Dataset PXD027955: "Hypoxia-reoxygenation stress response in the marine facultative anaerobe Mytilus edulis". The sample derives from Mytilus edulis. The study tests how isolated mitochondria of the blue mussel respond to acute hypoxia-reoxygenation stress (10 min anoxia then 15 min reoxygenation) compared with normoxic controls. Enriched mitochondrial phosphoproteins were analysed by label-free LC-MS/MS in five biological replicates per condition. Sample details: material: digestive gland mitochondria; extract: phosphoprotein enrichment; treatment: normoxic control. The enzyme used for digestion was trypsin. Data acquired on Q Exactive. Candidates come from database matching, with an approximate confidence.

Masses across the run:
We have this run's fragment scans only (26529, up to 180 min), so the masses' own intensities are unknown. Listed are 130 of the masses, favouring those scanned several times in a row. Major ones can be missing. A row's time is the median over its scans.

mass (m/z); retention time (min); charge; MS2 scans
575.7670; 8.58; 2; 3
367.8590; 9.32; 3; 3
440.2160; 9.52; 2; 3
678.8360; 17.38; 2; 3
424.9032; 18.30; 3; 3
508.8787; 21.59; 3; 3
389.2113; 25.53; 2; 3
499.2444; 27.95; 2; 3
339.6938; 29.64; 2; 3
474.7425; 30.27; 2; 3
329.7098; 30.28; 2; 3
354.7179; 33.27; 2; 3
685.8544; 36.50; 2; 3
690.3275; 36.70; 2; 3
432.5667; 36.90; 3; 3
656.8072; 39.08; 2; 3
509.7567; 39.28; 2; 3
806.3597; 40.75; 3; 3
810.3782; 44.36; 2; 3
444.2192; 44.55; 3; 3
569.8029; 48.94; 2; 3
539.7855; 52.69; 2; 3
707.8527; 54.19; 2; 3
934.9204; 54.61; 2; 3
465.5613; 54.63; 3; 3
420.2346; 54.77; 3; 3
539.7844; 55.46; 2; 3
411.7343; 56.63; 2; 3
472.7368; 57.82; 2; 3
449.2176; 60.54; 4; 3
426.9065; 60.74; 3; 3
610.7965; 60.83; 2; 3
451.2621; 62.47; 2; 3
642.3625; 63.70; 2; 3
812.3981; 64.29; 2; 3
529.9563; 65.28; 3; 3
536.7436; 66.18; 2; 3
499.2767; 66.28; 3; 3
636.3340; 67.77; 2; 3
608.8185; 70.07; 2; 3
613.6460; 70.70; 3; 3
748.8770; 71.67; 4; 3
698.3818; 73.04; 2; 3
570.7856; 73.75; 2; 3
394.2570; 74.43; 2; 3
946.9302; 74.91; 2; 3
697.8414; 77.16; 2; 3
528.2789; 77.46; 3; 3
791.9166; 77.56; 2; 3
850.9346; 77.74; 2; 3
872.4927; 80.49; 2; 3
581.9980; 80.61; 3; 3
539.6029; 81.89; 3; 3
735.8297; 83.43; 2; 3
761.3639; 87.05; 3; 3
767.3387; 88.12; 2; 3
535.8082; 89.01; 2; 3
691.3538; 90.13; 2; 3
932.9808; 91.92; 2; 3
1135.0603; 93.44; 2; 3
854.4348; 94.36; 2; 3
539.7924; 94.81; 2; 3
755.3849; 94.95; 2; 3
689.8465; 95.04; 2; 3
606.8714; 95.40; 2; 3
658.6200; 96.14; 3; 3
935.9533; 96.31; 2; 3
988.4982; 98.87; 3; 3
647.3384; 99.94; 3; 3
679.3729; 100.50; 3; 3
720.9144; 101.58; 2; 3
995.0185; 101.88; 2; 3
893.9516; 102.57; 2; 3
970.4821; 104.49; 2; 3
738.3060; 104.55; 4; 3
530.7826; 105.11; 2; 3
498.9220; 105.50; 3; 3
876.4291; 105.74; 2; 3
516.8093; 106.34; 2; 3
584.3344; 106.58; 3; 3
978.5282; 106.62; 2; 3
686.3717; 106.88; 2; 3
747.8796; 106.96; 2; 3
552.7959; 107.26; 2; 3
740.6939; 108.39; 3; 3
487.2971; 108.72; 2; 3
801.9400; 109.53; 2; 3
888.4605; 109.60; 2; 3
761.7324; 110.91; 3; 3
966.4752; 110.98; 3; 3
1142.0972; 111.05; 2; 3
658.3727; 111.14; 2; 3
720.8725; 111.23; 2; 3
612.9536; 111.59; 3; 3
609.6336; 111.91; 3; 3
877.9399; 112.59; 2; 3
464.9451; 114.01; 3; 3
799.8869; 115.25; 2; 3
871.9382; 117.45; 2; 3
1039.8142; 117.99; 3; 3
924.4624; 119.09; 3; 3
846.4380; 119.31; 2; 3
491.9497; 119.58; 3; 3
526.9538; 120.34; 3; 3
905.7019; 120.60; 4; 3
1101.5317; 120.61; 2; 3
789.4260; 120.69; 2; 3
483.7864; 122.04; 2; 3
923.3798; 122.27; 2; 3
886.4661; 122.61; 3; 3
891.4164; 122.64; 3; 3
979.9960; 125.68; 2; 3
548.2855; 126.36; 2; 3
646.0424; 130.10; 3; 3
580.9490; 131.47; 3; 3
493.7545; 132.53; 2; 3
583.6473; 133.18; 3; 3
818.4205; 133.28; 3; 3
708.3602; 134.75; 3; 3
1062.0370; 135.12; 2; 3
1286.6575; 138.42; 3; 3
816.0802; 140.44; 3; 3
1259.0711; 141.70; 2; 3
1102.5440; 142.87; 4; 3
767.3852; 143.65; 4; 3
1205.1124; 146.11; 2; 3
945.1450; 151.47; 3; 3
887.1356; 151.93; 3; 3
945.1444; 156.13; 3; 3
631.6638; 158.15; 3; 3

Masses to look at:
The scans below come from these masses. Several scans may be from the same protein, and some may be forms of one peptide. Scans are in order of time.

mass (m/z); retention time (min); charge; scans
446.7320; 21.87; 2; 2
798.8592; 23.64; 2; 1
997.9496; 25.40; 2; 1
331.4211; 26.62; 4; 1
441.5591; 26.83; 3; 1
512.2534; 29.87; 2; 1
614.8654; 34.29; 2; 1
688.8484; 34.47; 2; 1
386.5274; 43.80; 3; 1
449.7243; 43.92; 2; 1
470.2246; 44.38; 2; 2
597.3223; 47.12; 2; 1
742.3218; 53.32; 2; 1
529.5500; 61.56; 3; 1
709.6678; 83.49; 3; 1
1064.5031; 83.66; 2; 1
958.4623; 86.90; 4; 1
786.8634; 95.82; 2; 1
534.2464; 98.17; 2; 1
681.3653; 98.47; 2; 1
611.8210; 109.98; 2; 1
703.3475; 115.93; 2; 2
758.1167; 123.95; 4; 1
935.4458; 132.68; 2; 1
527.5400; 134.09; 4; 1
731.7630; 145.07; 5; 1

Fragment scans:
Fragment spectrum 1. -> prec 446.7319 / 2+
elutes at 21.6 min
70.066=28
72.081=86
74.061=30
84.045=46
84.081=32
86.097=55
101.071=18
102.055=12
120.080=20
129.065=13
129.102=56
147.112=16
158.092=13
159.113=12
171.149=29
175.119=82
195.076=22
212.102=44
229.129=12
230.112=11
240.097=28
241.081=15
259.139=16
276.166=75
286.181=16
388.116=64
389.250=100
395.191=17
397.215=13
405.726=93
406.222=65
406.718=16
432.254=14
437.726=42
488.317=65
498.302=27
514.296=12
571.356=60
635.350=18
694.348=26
Putative peptide: QEM(ox)VLTR
Certainty: firm, 99%
Other contenders: none close
Protein: LMAN1 (MEDL_54043, A0A8S3U7N4)
Fragment annotation:
Imm-V	72.08
Imm-T	74.06
Imm-E-H2O	84.05
Imm-L/I	86.10
a1	101.07
Imm-E	102.06
y1-NH3	158.09
y1	175.12
a2	230.11
b2-H2O	240.10
b2-NH3	241.08
y2-NH3	259.14
y2	276.17
b3-NH3	388.12
y3	389.25
precursor-H2O++	437.73
y4	488.32
y5-CH4SO	571.36
y5	635.35

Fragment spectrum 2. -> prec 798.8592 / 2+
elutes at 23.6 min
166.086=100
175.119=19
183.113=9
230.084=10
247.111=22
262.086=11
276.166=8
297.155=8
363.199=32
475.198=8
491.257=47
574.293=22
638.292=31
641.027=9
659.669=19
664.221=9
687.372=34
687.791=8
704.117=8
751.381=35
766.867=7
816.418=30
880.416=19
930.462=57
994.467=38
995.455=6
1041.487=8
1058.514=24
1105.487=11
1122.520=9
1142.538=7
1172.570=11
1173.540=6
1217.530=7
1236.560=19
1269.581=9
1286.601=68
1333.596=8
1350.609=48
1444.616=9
Putative peptide: VM(ox)NNQNELM(ox)QSTR
Certainty: firm, 99%
Other contenders: none close
Protein: LMAN1 (MEDL_54043, A0A8S3U7N4)
Fragment annotation:
y1	175.12
b2-CH4SO	183.11
b2	247.11
M(ox)N internal	262.09
y2	276.17
b3-CH4SO	297.16
y3	363.20
b4	475.20
y4	491.26
y5-CH4SO	574.29
y5	638.29
y6	751.38
y7-CH4SO	816.42
y7	880.42
y8-CH4SO	930.46
y8	994.47
y9-NH3	1105.49
y9	1122.52
y10-CH4SO	1172.57
y10	1236.56
y11-CH4SO	1286.60
y11-NH3	1333.60
y11	1350.61

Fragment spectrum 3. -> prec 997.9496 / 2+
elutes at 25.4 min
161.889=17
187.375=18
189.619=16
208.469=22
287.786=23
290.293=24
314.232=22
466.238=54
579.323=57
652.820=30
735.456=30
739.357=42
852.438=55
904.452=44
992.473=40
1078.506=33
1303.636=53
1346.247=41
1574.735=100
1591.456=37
Putative peptide: TC(cam)SAPSSPQSSPSSTASAQR selected as M+1
Certainty: good, 90%
Other contenders: none close
Protein: RAP1GAP (MEDL_15639, A0A8S3QZB5)
Fragment annotation:
y15++	739.36
y9	904.45
y11	1078.51
y13	1303.64
y16	1574.74

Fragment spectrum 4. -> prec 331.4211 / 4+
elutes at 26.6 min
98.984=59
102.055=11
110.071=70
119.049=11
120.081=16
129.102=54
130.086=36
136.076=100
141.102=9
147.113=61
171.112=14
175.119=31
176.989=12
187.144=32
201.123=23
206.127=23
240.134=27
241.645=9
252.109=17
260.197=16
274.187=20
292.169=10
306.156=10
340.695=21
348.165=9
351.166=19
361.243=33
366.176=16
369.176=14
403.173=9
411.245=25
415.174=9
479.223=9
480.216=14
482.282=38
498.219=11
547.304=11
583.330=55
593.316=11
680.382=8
Putative peptide: DIHNYPTAHVR
Certainty: firm, 99%
Other contenders: none close
Protein: Uncharacterized protein (MEDL_24099, A0A8S3RLA1)
Fragment annotation:
Imm-H	110.07
Imm-Y	136.08
y1	175.12
a2	201.12
y3++	206.13
y4++	241.65
HN internal	252.11
y2	274.19
y5++	292.17
y6++	340.70
b3-H2O	348.17
b3	366.18
y3	411.25
HNY internal	415.17
b4	480.22
y4	482.28
y5	583.33
y6	680.38

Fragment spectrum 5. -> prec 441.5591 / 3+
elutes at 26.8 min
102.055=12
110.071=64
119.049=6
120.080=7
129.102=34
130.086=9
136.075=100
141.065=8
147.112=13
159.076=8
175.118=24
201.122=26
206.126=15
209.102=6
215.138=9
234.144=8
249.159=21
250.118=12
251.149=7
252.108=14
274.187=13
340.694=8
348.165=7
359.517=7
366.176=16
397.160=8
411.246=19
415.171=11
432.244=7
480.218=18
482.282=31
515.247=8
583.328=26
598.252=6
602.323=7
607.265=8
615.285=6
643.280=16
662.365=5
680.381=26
Same neutral mass as scan 4, at another charge and at about the same time. The peaks in common include scan 4's y1, y2, y3, y3++, y4, y5, y6 and y6++.
Putative peptide: DIHNYPTAHVR
Certainty: firm, 99%
Other contenders: none close
Protein: Uncharacterized protein (MEDL_24099, A0A8S3RLA1)
Fragment annotation:
Imm-H	110.07
Imm-Y	136.08
y1	175.12
a2	201.12
y3++	206.13
AH internal	209.10
IH internal	251.15
HN internal	252.11
y2	274.19
y6++	340.69
b3-H2O	348.17
b3	366.18
y3	411.25
HNY internal	415.17
b4	480.22
y4	482.28
y5	583.33
a5	615.29
b5	643.28
y6-H2O	662.37
y6	680.38

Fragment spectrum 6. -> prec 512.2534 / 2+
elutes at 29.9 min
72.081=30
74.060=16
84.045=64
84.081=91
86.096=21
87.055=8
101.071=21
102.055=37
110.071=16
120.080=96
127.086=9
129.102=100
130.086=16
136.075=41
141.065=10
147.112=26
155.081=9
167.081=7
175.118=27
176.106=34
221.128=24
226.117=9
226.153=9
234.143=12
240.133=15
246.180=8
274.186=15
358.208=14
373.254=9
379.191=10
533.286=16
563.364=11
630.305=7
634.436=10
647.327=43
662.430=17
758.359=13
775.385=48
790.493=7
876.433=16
Putative peptide: FTQNC(cam)VVR
Certainty: firm, 99%
Other contenders: none close
Protein: Galectin (MEDL_41145, A0A8S3TGA0)
Fragment annotation:
Imm-V	72.08
Imm-T	74.06
Imm-Q-NH3	84.05
Imm-N	87.06
Imm-Q	101.07
Imm-F	120.08
y1	175.12
a2	221.13
y2	274.19
y3	373.25
y4	533.29
y5-NH3	630.31
y5	647.33
y6-NH3	758.36
y6	775.39
y7	876.43

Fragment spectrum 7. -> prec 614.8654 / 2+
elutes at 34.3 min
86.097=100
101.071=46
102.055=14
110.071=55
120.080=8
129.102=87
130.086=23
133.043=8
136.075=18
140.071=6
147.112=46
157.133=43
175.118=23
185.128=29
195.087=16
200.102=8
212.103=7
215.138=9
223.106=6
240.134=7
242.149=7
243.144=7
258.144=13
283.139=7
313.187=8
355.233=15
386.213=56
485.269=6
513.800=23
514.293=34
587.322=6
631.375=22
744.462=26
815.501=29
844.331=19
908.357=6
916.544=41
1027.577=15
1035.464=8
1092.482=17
Putative peptide: LAQTAINKLEK
Certainty: firm, 99%
Other contenders: none close
Protein: Cytochrome P450 (MEDL_14153, A0A8S3QR26)
Fragment annotation:
Imm-L/I	86.10
Imm-Q	101.07
Imm-E	102.06
y1-H2O	129.10
y1-NH3	130.09
y1	147.11
a2	157.13
b2	185.13
AQ internal	200.10
NK internal	243.14
y2-H2O	258.14
b3	313.19
b5	485.27
y9-H2O++	513.80
y9-NH3++	514.29
y5	631.38
y6	744.46
y7	815.50
y8	916.54
y9-NH3	1027.58

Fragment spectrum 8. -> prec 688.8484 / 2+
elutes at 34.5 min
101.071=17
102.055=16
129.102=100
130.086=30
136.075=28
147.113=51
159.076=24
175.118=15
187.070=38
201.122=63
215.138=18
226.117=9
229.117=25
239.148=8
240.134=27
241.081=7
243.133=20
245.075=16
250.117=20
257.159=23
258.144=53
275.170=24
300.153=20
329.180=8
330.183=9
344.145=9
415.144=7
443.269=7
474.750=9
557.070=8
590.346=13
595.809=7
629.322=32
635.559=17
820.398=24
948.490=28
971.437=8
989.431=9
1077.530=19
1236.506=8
Putative peptide: DALEKDDTTIQK
Certainty: firm, 99%
Other contenders: none close
Protein: Cytochrome P450 (MEDL_14153, A0A8S3QR26)
Fragment annotation:
Imm-Q	101.07
Imm-E	102.06
y1-H2O	129.10
y1-NH3	130.09
y1	147.11
a2	159.08
b2	187.07
TI internal	215.14
LE internal	243.13
y2-H2O	257.16
y2-NH3	258.14
y2	275.17
b3	300.15
y8++	474.75
y5	590.35
y10++	595.81
y7	820.40
y8	948.49
b9-H2O	971.44
b9	989.43
y9	1077.53

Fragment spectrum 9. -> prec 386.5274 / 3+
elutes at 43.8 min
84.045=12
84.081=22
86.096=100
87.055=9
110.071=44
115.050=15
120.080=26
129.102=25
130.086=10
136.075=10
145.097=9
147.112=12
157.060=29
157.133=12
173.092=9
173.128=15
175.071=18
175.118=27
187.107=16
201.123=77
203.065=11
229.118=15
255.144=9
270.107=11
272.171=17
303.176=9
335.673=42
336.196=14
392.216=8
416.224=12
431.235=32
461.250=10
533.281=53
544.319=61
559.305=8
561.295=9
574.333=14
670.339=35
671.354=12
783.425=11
Putative peptide: SDTALHFNPR
Certainty: firm, 99%
Other contenders: none close
Protein: Galectin (MEDL_41145, A0A8S3TGA0)
Fragment annotation:
Imm-L/I	86.10
Imm-N	87.06
Imm-H	110.07
Imm-F	120.08
TA-CO internal	145.10
TA internal	173.09
a2	175.07
y1	175.12
b2	203.07
y2-NH3	255.14
y2	272.17
y5++	335.67
y6++	392.22
y4	533.28
y5	670.34
y6	783.43

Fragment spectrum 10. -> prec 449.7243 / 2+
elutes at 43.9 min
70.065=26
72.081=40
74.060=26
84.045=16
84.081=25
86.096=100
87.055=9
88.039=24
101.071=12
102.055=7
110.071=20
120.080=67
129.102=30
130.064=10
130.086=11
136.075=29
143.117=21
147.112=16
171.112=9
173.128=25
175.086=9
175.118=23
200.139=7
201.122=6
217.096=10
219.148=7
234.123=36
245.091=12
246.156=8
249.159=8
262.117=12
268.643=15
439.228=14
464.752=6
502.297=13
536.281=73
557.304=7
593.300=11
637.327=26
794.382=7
Putative peptide: NFTPYTR
Certainty: firm, 98%
Other contenders: none close
Protein: Large ribosomal subunit protein bL9m (MEDL_27587, A0A8S3RXI4)
Fragment annotation:
Imm-P	70.07
Imm-T	74.06
a1	87.06
Imm-F	120.08
Imm-Y	136.08
y1	175.12
a2	234.12
b2-NH3	245.09
b2	262.12
y4++	268.64
y3	439.23
y4	536.28
y5	637.33

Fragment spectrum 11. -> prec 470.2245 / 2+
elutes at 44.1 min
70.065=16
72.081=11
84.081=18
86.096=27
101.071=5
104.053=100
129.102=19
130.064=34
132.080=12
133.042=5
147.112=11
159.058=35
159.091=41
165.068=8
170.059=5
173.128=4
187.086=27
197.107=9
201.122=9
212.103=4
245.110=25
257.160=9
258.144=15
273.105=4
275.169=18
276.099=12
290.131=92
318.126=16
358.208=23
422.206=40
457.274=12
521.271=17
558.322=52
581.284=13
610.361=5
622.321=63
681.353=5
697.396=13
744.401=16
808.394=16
Putative peptide: MWTVM(ox)QK
Certainty: firm, 99%
Other contenders: none close
Protein: ATPeF0F (MEDL_62104, A0A8S3V6D8)
Fragment annotation:
Imm-V	72.08
Imm-K-NH3	84.08
Imm-Q	101.07
Imm-M	104.05
y1-H2O	129.10
y1	147.11
Imm-W	159.09
TV-CO internal	173.13
TV internal	201.12
y2-H2O	257.16
y2-NH3	258.14
y2	275.17
M(ox)Q internal	276.10
a2	290.13
b2	318.13
y3-CH4SO	358.21
y3	422.21
y4-CH4SO	457.27
y4	521.27
y5-CH4SO	558.32
y5	622.32
y6-CH4SO	744.40
y6	808.39

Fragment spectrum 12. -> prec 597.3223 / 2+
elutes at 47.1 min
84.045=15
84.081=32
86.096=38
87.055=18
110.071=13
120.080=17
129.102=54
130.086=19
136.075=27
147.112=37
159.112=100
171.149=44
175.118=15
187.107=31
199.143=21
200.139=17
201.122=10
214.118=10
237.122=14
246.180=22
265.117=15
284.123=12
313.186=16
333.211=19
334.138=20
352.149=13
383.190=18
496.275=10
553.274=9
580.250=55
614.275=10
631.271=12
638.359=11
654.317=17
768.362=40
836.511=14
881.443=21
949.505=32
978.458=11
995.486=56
Putative peptide: VVNLNTYQSR
Certainty: good, 90%
Other contenders: none close
Protein: Dynein axonemal intermediate chain 4 (MEDL_22866, A0A8S3RPI6)
Fragment annotation:
Imm-Q-NH3	84.05
Imm-L/I	86.10
Imm-N	87.06
Imm-Y	136.08
a2	171.15
y1	175.12
b2	199.14
b3	313.19
y4	553.27
y5	654.32
y6	768.36
y7	881.44
y8-NH3	978.46
y8	995.49

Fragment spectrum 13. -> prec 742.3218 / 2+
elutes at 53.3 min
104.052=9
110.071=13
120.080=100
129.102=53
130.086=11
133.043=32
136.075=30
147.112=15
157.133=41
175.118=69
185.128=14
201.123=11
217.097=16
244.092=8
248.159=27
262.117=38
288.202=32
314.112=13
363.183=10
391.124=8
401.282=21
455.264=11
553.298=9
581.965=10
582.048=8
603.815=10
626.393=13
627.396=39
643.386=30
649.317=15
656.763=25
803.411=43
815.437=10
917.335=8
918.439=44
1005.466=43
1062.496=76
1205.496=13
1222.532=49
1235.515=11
Putative peptide: FNC(cam)GSDC(cam)NQIIR
Certainty: firm, 99%
Other contenders: none close
Protein: Galectin (MEDL_41145, A0A8S3TGA0)
Fragment annotation:
Imm-F	120.08
Imm-C(cam)	133.04
y1	175.12
b2	262.12
y2	288.20
y3	401.28
y5	643.39
y6	803.41
y7	918.44
y8	1005.47
y9	1062.50
y10-NH3	1205.50
y10	1222.53

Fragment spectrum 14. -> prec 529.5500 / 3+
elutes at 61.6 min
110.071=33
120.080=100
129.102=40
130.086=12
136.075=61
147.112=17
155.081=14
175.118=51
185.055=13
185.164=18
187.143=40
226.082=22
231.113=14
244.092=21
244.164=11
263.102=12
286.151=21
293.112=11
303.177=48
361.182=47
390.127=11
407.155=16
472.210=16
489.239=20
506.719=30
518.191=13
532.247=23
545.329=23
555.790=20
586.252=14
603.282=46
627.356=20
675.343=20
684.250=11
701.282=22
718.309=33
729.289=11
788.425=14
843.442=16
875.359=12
Putative peptide: QDYEGEFDNQGER
Certainty: firm, 99%
Other contenders: none close
Protein: LMAN1 (MEDL_54043, A0A8S3U7N4)
Fragment annotation:
Imm-F	120.08
Imm-Y	136.08
y1	175.12
b2-H2O	226.08
b2	244.09
FD internal	263.10
y2-H2O	286.15
YE internal	293.11
y3	361.18
b3-NH3	390.13
b3	407.16
y4-NH3	472.21
y4	489.24
b4-H2O	518.19
y5-NH3	586.25
y5	603.28
y6-NH3	701.28
y6	718.31

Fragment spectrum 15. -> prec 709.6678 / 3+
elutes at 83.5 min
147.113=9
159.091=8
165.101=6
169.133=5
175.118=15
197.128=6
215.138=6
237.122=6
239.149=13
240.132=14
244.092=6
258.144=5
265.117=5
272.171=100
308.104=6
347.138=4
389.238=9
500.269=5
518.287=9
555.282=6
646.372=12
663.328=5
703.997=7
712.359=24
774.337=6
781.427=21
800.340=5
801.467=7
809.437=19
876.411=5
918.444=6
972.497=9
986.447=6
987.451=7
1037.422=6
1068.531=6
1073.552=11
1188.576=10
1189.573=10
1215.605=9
Putative peptide: QKYENEFDTYYKELEK
Certainty: firm, 99%
Other contenders: none close
Protein: LMAN1 (MEDL_54043, A0A8S3U7N4)
Fragment annotation:
y1	147.11
b2-H2O	239.15
b2-NH3	240.13
y2-H2O	258.14
y3	389.24
y4-H2O	500.27
y4	518.29
y5	646.37
precursor-NH3+++	704.00
b6-H2O	774.34
y6	809.44
y7	972.50
b8-NH3	1037.42
y8	1073.55
y9	1188.58
y9 iso1	1189.57

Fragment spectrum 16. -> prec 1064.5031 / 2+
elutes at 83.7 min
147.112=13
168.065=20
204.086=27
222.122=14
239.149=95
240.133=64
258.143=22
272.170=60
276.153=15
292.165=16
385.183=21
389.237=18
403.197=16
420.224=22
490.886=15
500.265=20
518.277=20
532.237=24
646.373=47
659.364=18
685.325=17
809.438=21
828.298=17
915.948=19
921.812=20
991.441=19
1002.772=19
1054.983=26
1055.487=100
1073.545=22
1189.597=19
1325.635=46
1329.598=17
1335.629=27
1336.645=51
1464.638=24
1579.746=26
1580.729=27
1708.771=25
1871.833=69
Putative peptide: QKYENEFDTYYKELEK selected as M+1
Certainty: tentative, 60%
Other contenders: QKYEN(deam)EFDTYYKELEK, speculative, 35%
The 1 Da shift has two readings: isotope or deamidation.
Protein: LMAN1 (MEDL_54043, A0A8S3U7N4)
Fragment annotation, taking the likeliest candidate:
y1	147.11
b2-H2O	239.15
b2-NH3	240.13
y2-H2O	258.14
y2	276.15
KY internal	292.17
y3	389.24
b3-NH3	403.20
b3	420.22
y4-H2O	500.27
y4	518.28
b4-NH3	532.24
y5	646.37
y6	809.44
y15-NH3++	991.44
precursor-H2O++	1054.98
precursor-NH3++	1055.49
y8	1073.55
y10	1335.63

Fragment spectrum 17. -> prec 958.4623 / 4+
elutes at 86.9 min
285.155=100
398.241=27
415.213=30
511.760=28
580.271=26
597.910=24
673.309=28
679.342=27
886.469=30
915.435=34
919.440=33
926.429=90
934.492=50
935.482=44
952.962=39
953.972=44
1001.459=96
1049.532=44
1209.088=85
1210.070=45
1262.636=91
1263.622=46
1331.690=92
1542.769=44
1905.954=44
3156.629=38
Putative peptide: ANVIQQNM(ox)GQGGGAAGGGGGGGLPQHTQQAISELQEHMK selected as M+1
Certainty: tentative, 60%
Other contenders: none close
Protein: a variant or close relative of LMAN1 (MEDL_54043, A0A8S3U7N4), if the peptide is right
Fragment annotation:
b3	285.16
b4	398.24
y3	415.21
b8	915.44
y16++	952.96
y8	1001.46
y24++	1209.09
y13	1542.77

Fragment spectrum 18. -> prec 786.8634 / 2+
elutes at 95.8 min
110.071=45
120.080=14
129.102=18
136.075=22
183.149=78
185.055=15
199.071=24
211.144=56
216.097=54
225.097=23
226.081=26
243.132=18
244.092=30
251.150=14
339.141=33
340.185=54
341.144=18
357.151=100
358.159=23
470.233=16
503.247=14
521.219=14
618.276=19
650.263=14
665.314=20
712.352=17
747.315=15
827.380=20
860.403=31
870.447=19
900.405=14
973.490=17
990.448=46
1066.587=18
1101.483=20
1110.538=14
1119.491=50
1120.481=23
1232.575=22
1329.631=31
Putative peptide: NEPLEYDELIHSN
Certainty: firm, 99%
Other contenders: none close
Protein: Large ribosomal subunit protein bL9m (MEDL_27587, A0A8S3RXI4)
Fragment annotation:
Imm-H	110.07
Imm-Y	136.08
PL-CO internal	183.15
PL internal	211.14
a2	216.10
HS internal	225.10
b2-H2O	226.08
LE internal	243.13
b2	244.09
IH internal	251.15
y3-H2O	339.14
EPL internal	340.19
b3	341.14
y3	357.15
DEL internal	358.16
y4	470.23
PLEY internal	503.25
LEYD internal	521.22
PLEYD internal	618.28
y11++	665.31
PLEYDE internal	747.32
y7	827.38
y8	990.45
y9-H2O	1101.48
y9	1119.49
y10	1232.58
y11	1329.63

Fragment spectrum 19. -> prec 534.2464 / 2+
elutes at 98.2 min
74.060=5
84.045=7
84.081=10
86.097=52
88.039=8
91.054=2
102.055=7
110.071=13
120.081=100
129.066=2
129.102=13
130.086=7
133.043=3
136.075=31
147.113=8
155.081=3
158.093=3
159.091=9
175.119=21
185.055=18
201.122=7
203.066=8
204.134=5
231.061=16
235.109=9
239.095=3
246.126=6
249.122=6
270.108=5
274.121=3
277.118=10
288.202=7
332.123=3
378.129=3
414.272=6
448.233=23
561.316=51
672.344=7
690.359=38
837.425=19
Putative peptide: DDFELC(cam)LR
Certainty: firm, 99%
Other contenders: none close
Protein: LMAN1 (MEDL_54043, A0A8S3U7N4)
Fragment annotation:
Imm-E-H2O	84.05
Imm-L/I	86.10
a1	88.04
Imm-E	102.06
Imm-F	120.08
Imm-C(cam)	133.04
y1-NH3	158.09
y1	175.12
a2	203.07
b2	231.06
LC(cam)-CO internal	246.13
FE-CO internal	249.12
LC(cam) internal	274.12
FE internal	277.12
y2	288.20
b3	378.13
y3	448.23
y4	561.32
y5-H2O	672.34
y5	690.36
y6	837.43

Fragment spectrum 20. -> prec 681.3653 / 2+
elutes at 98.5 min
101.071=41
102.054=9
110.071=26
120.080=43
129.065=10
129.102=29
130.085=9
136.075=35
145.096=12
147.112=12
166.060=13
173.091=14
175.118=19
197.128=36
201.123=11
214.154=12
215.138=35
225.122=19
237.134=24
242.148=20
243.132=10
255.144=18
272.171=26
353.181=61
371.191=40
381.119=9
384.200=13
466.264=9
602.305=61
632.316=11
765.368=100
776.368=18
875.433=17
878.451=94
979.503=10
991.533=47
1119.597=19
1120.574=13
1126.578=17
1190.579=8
Putative peptide: EIQILYGC(cam)IPR
Certainty: firm, 99%
Other contenders: none close
Protein: Metalloendopeptidase (MEDL_22844, A0A8S3RQS8)
Fragment annotation:
Imm-Q	101.07
a1	102.05
Imm-Y	136.08
y1	175.12
IQ-CO internal	214.15
a2	215.14
b2-H2O	225.12
IQ internal	242.15
b2	243.13
y2-NH3	255.14
y2	272.17
b3-H2O	353.18
b3	371.19
YGC(cam) internal	381.12
b4-H2O	466.26
y5	602.31
y6	765.37
y7	878.45
y8	991.53
y9	1119.60

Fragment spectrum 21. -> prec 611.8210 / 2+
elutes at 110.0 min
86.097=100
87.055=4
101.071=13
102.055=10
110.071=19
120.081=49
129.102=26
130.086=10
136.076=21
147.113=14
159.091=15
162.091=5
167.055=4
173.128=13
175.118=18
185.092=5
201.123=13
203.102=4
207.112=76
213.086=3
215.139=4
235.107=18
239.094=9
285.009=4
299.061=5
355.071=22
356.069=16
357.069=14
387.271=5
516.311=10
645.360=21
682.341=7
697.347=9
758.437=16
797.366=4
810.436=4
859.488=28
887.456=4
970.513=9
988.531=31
Putative peptide: SFETLEEVLR
Certainty: firm, 99%
Other contenders: none close
Protein: RAP1GAP (MEDL_15639, A0A8S3QZB5)
Fragment annotation:
Imm-L/I	86.10
Imm-E	102.06
Imm-F	120.08
y1	175.12
a2	207.11
TL internal	215.14
b2	235.11
y3	387.27
y4	516.31
y5	645.36
y6	758.44
y7	859.49
y8-H2O	970.51
y8	988.53

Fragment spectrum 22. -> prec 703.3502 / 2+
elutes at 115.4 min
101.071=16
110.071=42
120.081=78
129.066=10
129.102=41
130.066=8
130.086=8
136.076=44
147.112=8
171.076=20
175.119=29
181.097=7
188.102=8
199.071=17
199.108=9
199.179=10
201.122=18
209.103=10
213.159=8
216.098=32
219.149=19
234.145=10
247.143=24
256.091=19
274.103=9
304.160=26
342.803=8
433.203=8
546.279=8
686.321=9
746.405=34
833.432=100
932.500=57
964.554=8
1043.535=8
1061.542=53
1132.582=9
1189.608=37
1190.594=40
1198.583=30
Putative peptide: none found

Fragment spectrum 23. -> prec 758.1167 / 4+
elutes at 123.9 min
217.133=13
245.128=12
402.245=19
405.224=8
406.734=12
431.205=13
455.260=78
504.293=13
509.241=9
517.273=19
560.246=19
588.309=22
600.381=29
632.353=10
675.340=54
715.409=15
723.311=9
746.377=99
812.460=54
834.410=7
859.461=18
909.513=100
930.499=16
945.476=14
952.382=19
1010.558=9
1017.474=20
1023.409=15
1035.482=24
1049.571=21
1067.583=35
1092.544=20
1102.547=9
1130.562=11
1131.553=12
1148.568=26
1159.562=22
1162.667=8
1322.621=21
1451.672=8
Putative peptide: GPHLVQSDNSIPFWEYGGDAIASADNIR
Certainty: firm, 99%
Other contenders: none close
Protein: LMAN1 (MEDL_54043, A0A8S3U7N4)
Fragment annotation:
PF-CO internal	217.13
PF internal	245.13
y3	402.25
b4	405.22
PFW internal	431.21
b5	504.29
b10-H2O++	509.24
y4	517.27
PFWE internal	560.25
y5	588.31
b6	632.35
y6	675.34
PFWEY internal	723.31
y7	746.38
b8	834.41
y8	859.46
y9	930.50
b10-H2O	1017.47
b10	1035.48
y11	1102.55
b11-H2O	1130.56
b11	1148.57
y12	1159.56
y13	1322.62
y14	1451.67
Probably mixed in: VGVAGFAGATGGFIGTPPDLVNVR (3+), giving y5 600.38, y6 715.41, y7 812.46, y8 909.51, b12 945.48, y9 1010.56, y10 1067.58, b13 1092.54

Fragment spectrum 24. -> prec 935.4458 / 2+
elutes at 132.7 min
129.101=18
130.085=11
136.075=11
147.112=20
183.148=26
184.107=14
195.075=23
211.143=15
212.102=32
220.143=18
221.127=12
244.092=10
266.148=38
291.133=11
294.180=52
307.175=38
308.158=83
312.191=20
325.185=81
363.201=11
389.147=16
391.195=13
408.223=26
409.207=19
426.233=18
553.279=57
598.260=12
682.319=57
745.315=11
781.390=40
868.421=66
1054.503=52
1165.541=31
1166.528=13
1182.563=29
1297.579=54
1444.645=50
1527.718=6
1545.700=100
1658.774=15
Putative peptide: NPITFDQWSVEC(cam)VFK
Certainty: firm, 99%
Other contenders: none close
Protein: LMAN1 (MEDL_54043, A0A8S3U7N4)
Fragment annotation:
y1-H2O	129.10
y1-NH3	130.09
y1	147.11
PI-CO internal	183.15
a2	184.11
b2-NH3	195.08
PI internal	211.14
b2	212.10
DQ internal	244.09
y2	294.18
b3-H2O	307.18
b3-NH3	308.16
PIT internal	312.19
b3	325.19
VEC(cam) internal	389.15
b4-H2O	408.22
b4-NH3	409.21
b4	426.23
y4	553.28
y5	682.32
y6	781.39
y7	868.42
y8	1054.50
y9-NH3	1165.54
y9	1182.56
y10	1297.58
y11	1444.65
y12	1545.70
y13	1658.77

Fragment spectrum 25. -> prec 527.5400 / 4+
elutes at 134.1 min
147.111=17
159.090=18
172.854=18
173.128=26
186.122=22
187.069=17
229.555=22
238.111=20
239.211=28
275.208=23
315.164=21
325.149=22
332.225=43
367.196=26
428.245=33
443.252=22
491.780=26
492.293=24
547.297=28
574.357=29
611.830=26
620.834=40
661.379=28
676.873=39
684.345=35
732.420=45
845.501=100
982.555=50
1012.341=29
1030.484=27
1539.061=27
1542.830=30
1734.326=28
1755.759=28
Putative peptide: APSSLLDALEQHLASLEGKK
Certainty: firm, 99%
Other contenders: none close
Protein: PICALM (MEDL_50572, A0A8S3U662)
Fragment annotation:
y1	147.11
GK internal	186.12
DA internal	187.07
y2	275.21
EGK internal	315.16
b4-H2O	325.15
y3	332.23
LEGK internal	428.25
y4-H2O	443.25
y9++	491.78
y10-NH3++	547.30
y5	574.36
y6	661.38
y12++	676.87
b7	684.35
y7	732.42
y8	845.50
y9	982.56

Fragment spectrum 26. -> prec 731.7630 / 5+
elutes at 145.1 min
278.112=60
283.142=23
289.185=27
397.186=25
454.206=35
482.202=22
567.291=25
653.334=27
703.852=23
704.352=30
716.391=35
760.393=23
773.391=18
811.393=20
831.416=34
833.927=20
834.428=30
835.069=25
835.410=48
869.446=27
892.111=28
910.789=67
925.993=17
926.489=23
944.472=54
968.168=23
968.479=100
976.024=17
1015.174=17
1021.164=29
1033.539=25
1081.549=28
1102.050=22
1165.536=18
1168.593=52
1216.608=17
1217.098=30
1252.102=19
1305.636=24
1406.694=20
Putative peptide: GGYFGISAATGGLADDHDVLAFLTHSLHDGEQLAAK
Certainty: firm, 99%
Other contenders: none close
Protein: LMAN1 (MEDL_54043, A0A8S3U7N4)
Fragment annotation:
b3	278.11
y3	289.19
a5	454.21
b5	482.20
y12++	653.33
y13++	703.85
y13++ iso1	704.35
y7	716.39
y14++	760.39
y22+++	811.39
y8	831.42
y15++	833.93
y15++ iso1	834.43
y23+++	835.07
y23+++ iso1	835.41
y16++	869.45
y26+++	910.79
y17++	925.99
y17++ iso1	926.49
y27+++	944.47
y9	968.48
y10	1081.55
y11	1168.59
y22++	1216.61
y23++	1252.10
y12	1305.64
y13	1406.69

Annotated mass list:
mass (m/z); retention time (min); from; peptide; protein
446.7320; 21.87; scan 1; QEM(ox)VLTR; LMAN1 (A0A8S3U7N4)
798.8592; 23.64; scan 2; VM(ox)NNQNELM(ox)QSTR; LMAN1 (A0A8S3U7N4)
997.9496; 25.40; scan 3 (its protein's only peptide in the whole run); TC(cam)SAPSSPQSSPSSTASAQR selected as M+1; RAP1GAP (A0A8S3QZB5) (rests on one peptide)
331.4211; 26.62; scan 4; DIHNYPTAHVR; Uncharacterized protein (A0A8S3RLA1)
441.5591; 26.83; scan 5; DIHNYPTAHVR; Uncharacterized protein (A0A8S3RLA1)
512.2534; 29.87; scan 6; FTQNC(cam)VVR; Galectin (A0A8S3TGA0)
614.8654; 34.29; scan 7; LAQTAINKLEK; Cytochrome P450 (A0A8S3QR26)
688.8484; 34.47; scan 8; DALEKDDTTIQK; Cytochrome P450 (A0A8S3QR26)
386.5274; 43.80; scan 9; SDTALHFNPR; Galectin (A0A8S3TGA0)
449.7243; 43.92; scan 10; NFTPYTR; Large ribosomal subunit protein bL9m (A0A8S3RXI4)
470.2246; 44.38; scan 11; MWTVM(ox)QK; ATPeF0F (A0A8S3V6D8)
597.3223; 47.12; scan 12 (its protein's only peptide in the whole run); VVNLNTYQSR; Dynein axonemal intermediate chain 4 (A0A8S3RPI6) (rests on one peptide)
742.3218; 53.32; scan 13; FNC(cam)GSDC(cam)NQIIR; Galectin (A0A8S3TGA0)
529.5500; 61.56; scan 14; QDYEGEFDNQGER; LMAN1 (A0A8S3U7N4)
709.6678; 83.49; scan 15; QKYENEFDTYYKELEK; LMAN1 (A0A8S3U7N4)
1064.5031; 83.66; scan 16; QKYENEFDTYYKELEK selected as M+1 (uncertain); LMAN1 (A0A8S3U7N4)
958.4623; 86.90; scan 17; ANVIQQNM(ox)GQGGGAAGGGGGGGLPQHTQQAISELQEHMK selected as M+1 (uncertain); a variant or close relative of LMAN1 (A0A8S3U7N4), if the peptide is right
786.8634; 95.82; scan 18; NEPLEYDELIHSN; Large ribosomal subunit protein bL9m (A0A8S3RXI4)
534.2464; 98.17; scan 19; DDFELC(cam)LR; LMAN1 (A0A8S3U7N4)
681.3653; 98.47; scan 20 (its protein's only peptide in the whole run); EIQILYGC(cam)IPR; Metalloendopeptidase (A0A8S3RQS8) (rests on one peptide)
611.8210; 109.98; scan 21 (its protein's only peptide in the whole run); SFETLEEVLR; RAP1GAP (A0A8S3QZB5) (rests on one peptide)
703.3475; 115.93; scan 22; unlabelled; -
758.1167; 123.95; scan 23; GPHLVQSDNSIPFWEYGGDAIASADNIR; LMAN1 (A0A8S3U7N4)
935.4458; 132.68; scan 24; NPITFDQWSVEC(cam)VFK; LMAN1 (A0A8S3U7N4)
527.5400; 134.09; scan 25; APSSLLDALEQHLASLEGKK; PICALM (A0A8S3U662)
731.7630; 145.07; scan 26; GGYFGISAATGGLADDHDVLAFLTHSLHDGEQLAAK; LMAN1 (A0A8S3U7N4)

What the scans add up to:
- Scans 1, 2, 14, 15, 16, 19, 23, 24 and 26: 8 peptides of LMAN1 (MEDL_54043, A0A8S3U7N4). These scans cover residues 32-59, 75-89, 203-210, 219-254, 263-278, 293-305, 335-341 and 382-394 of its 474 residues. Scan 17 may belong here too.
- Scans 3 and 21: 2 peptides of RAP1GAP (MEDL_15639, A0A8S3QZB5). These scans cover residues 147-156 and 590-609 of its 729 residues.
- Scans 6, 9 and 13: 3 peptides of Galectin (MEDL_41145, A0A8S3TGA0). These scans cover residues 57-74 and 227-238 of its 314 residues.
- Scans 7 and 8: 2 peptides of Cytochrome P450 (MEDL_14153, A0A8S3QR26). These scans cover residues 83-93 and 231-242 of its 455 residues.
- Scans 10 and 18: 2 peptides of Large ribosomal subunit protein bL9m (MEDL_27587, A0A8S3RXI4). These scans cover residues 136-142 and 241-253 of its 253 residues.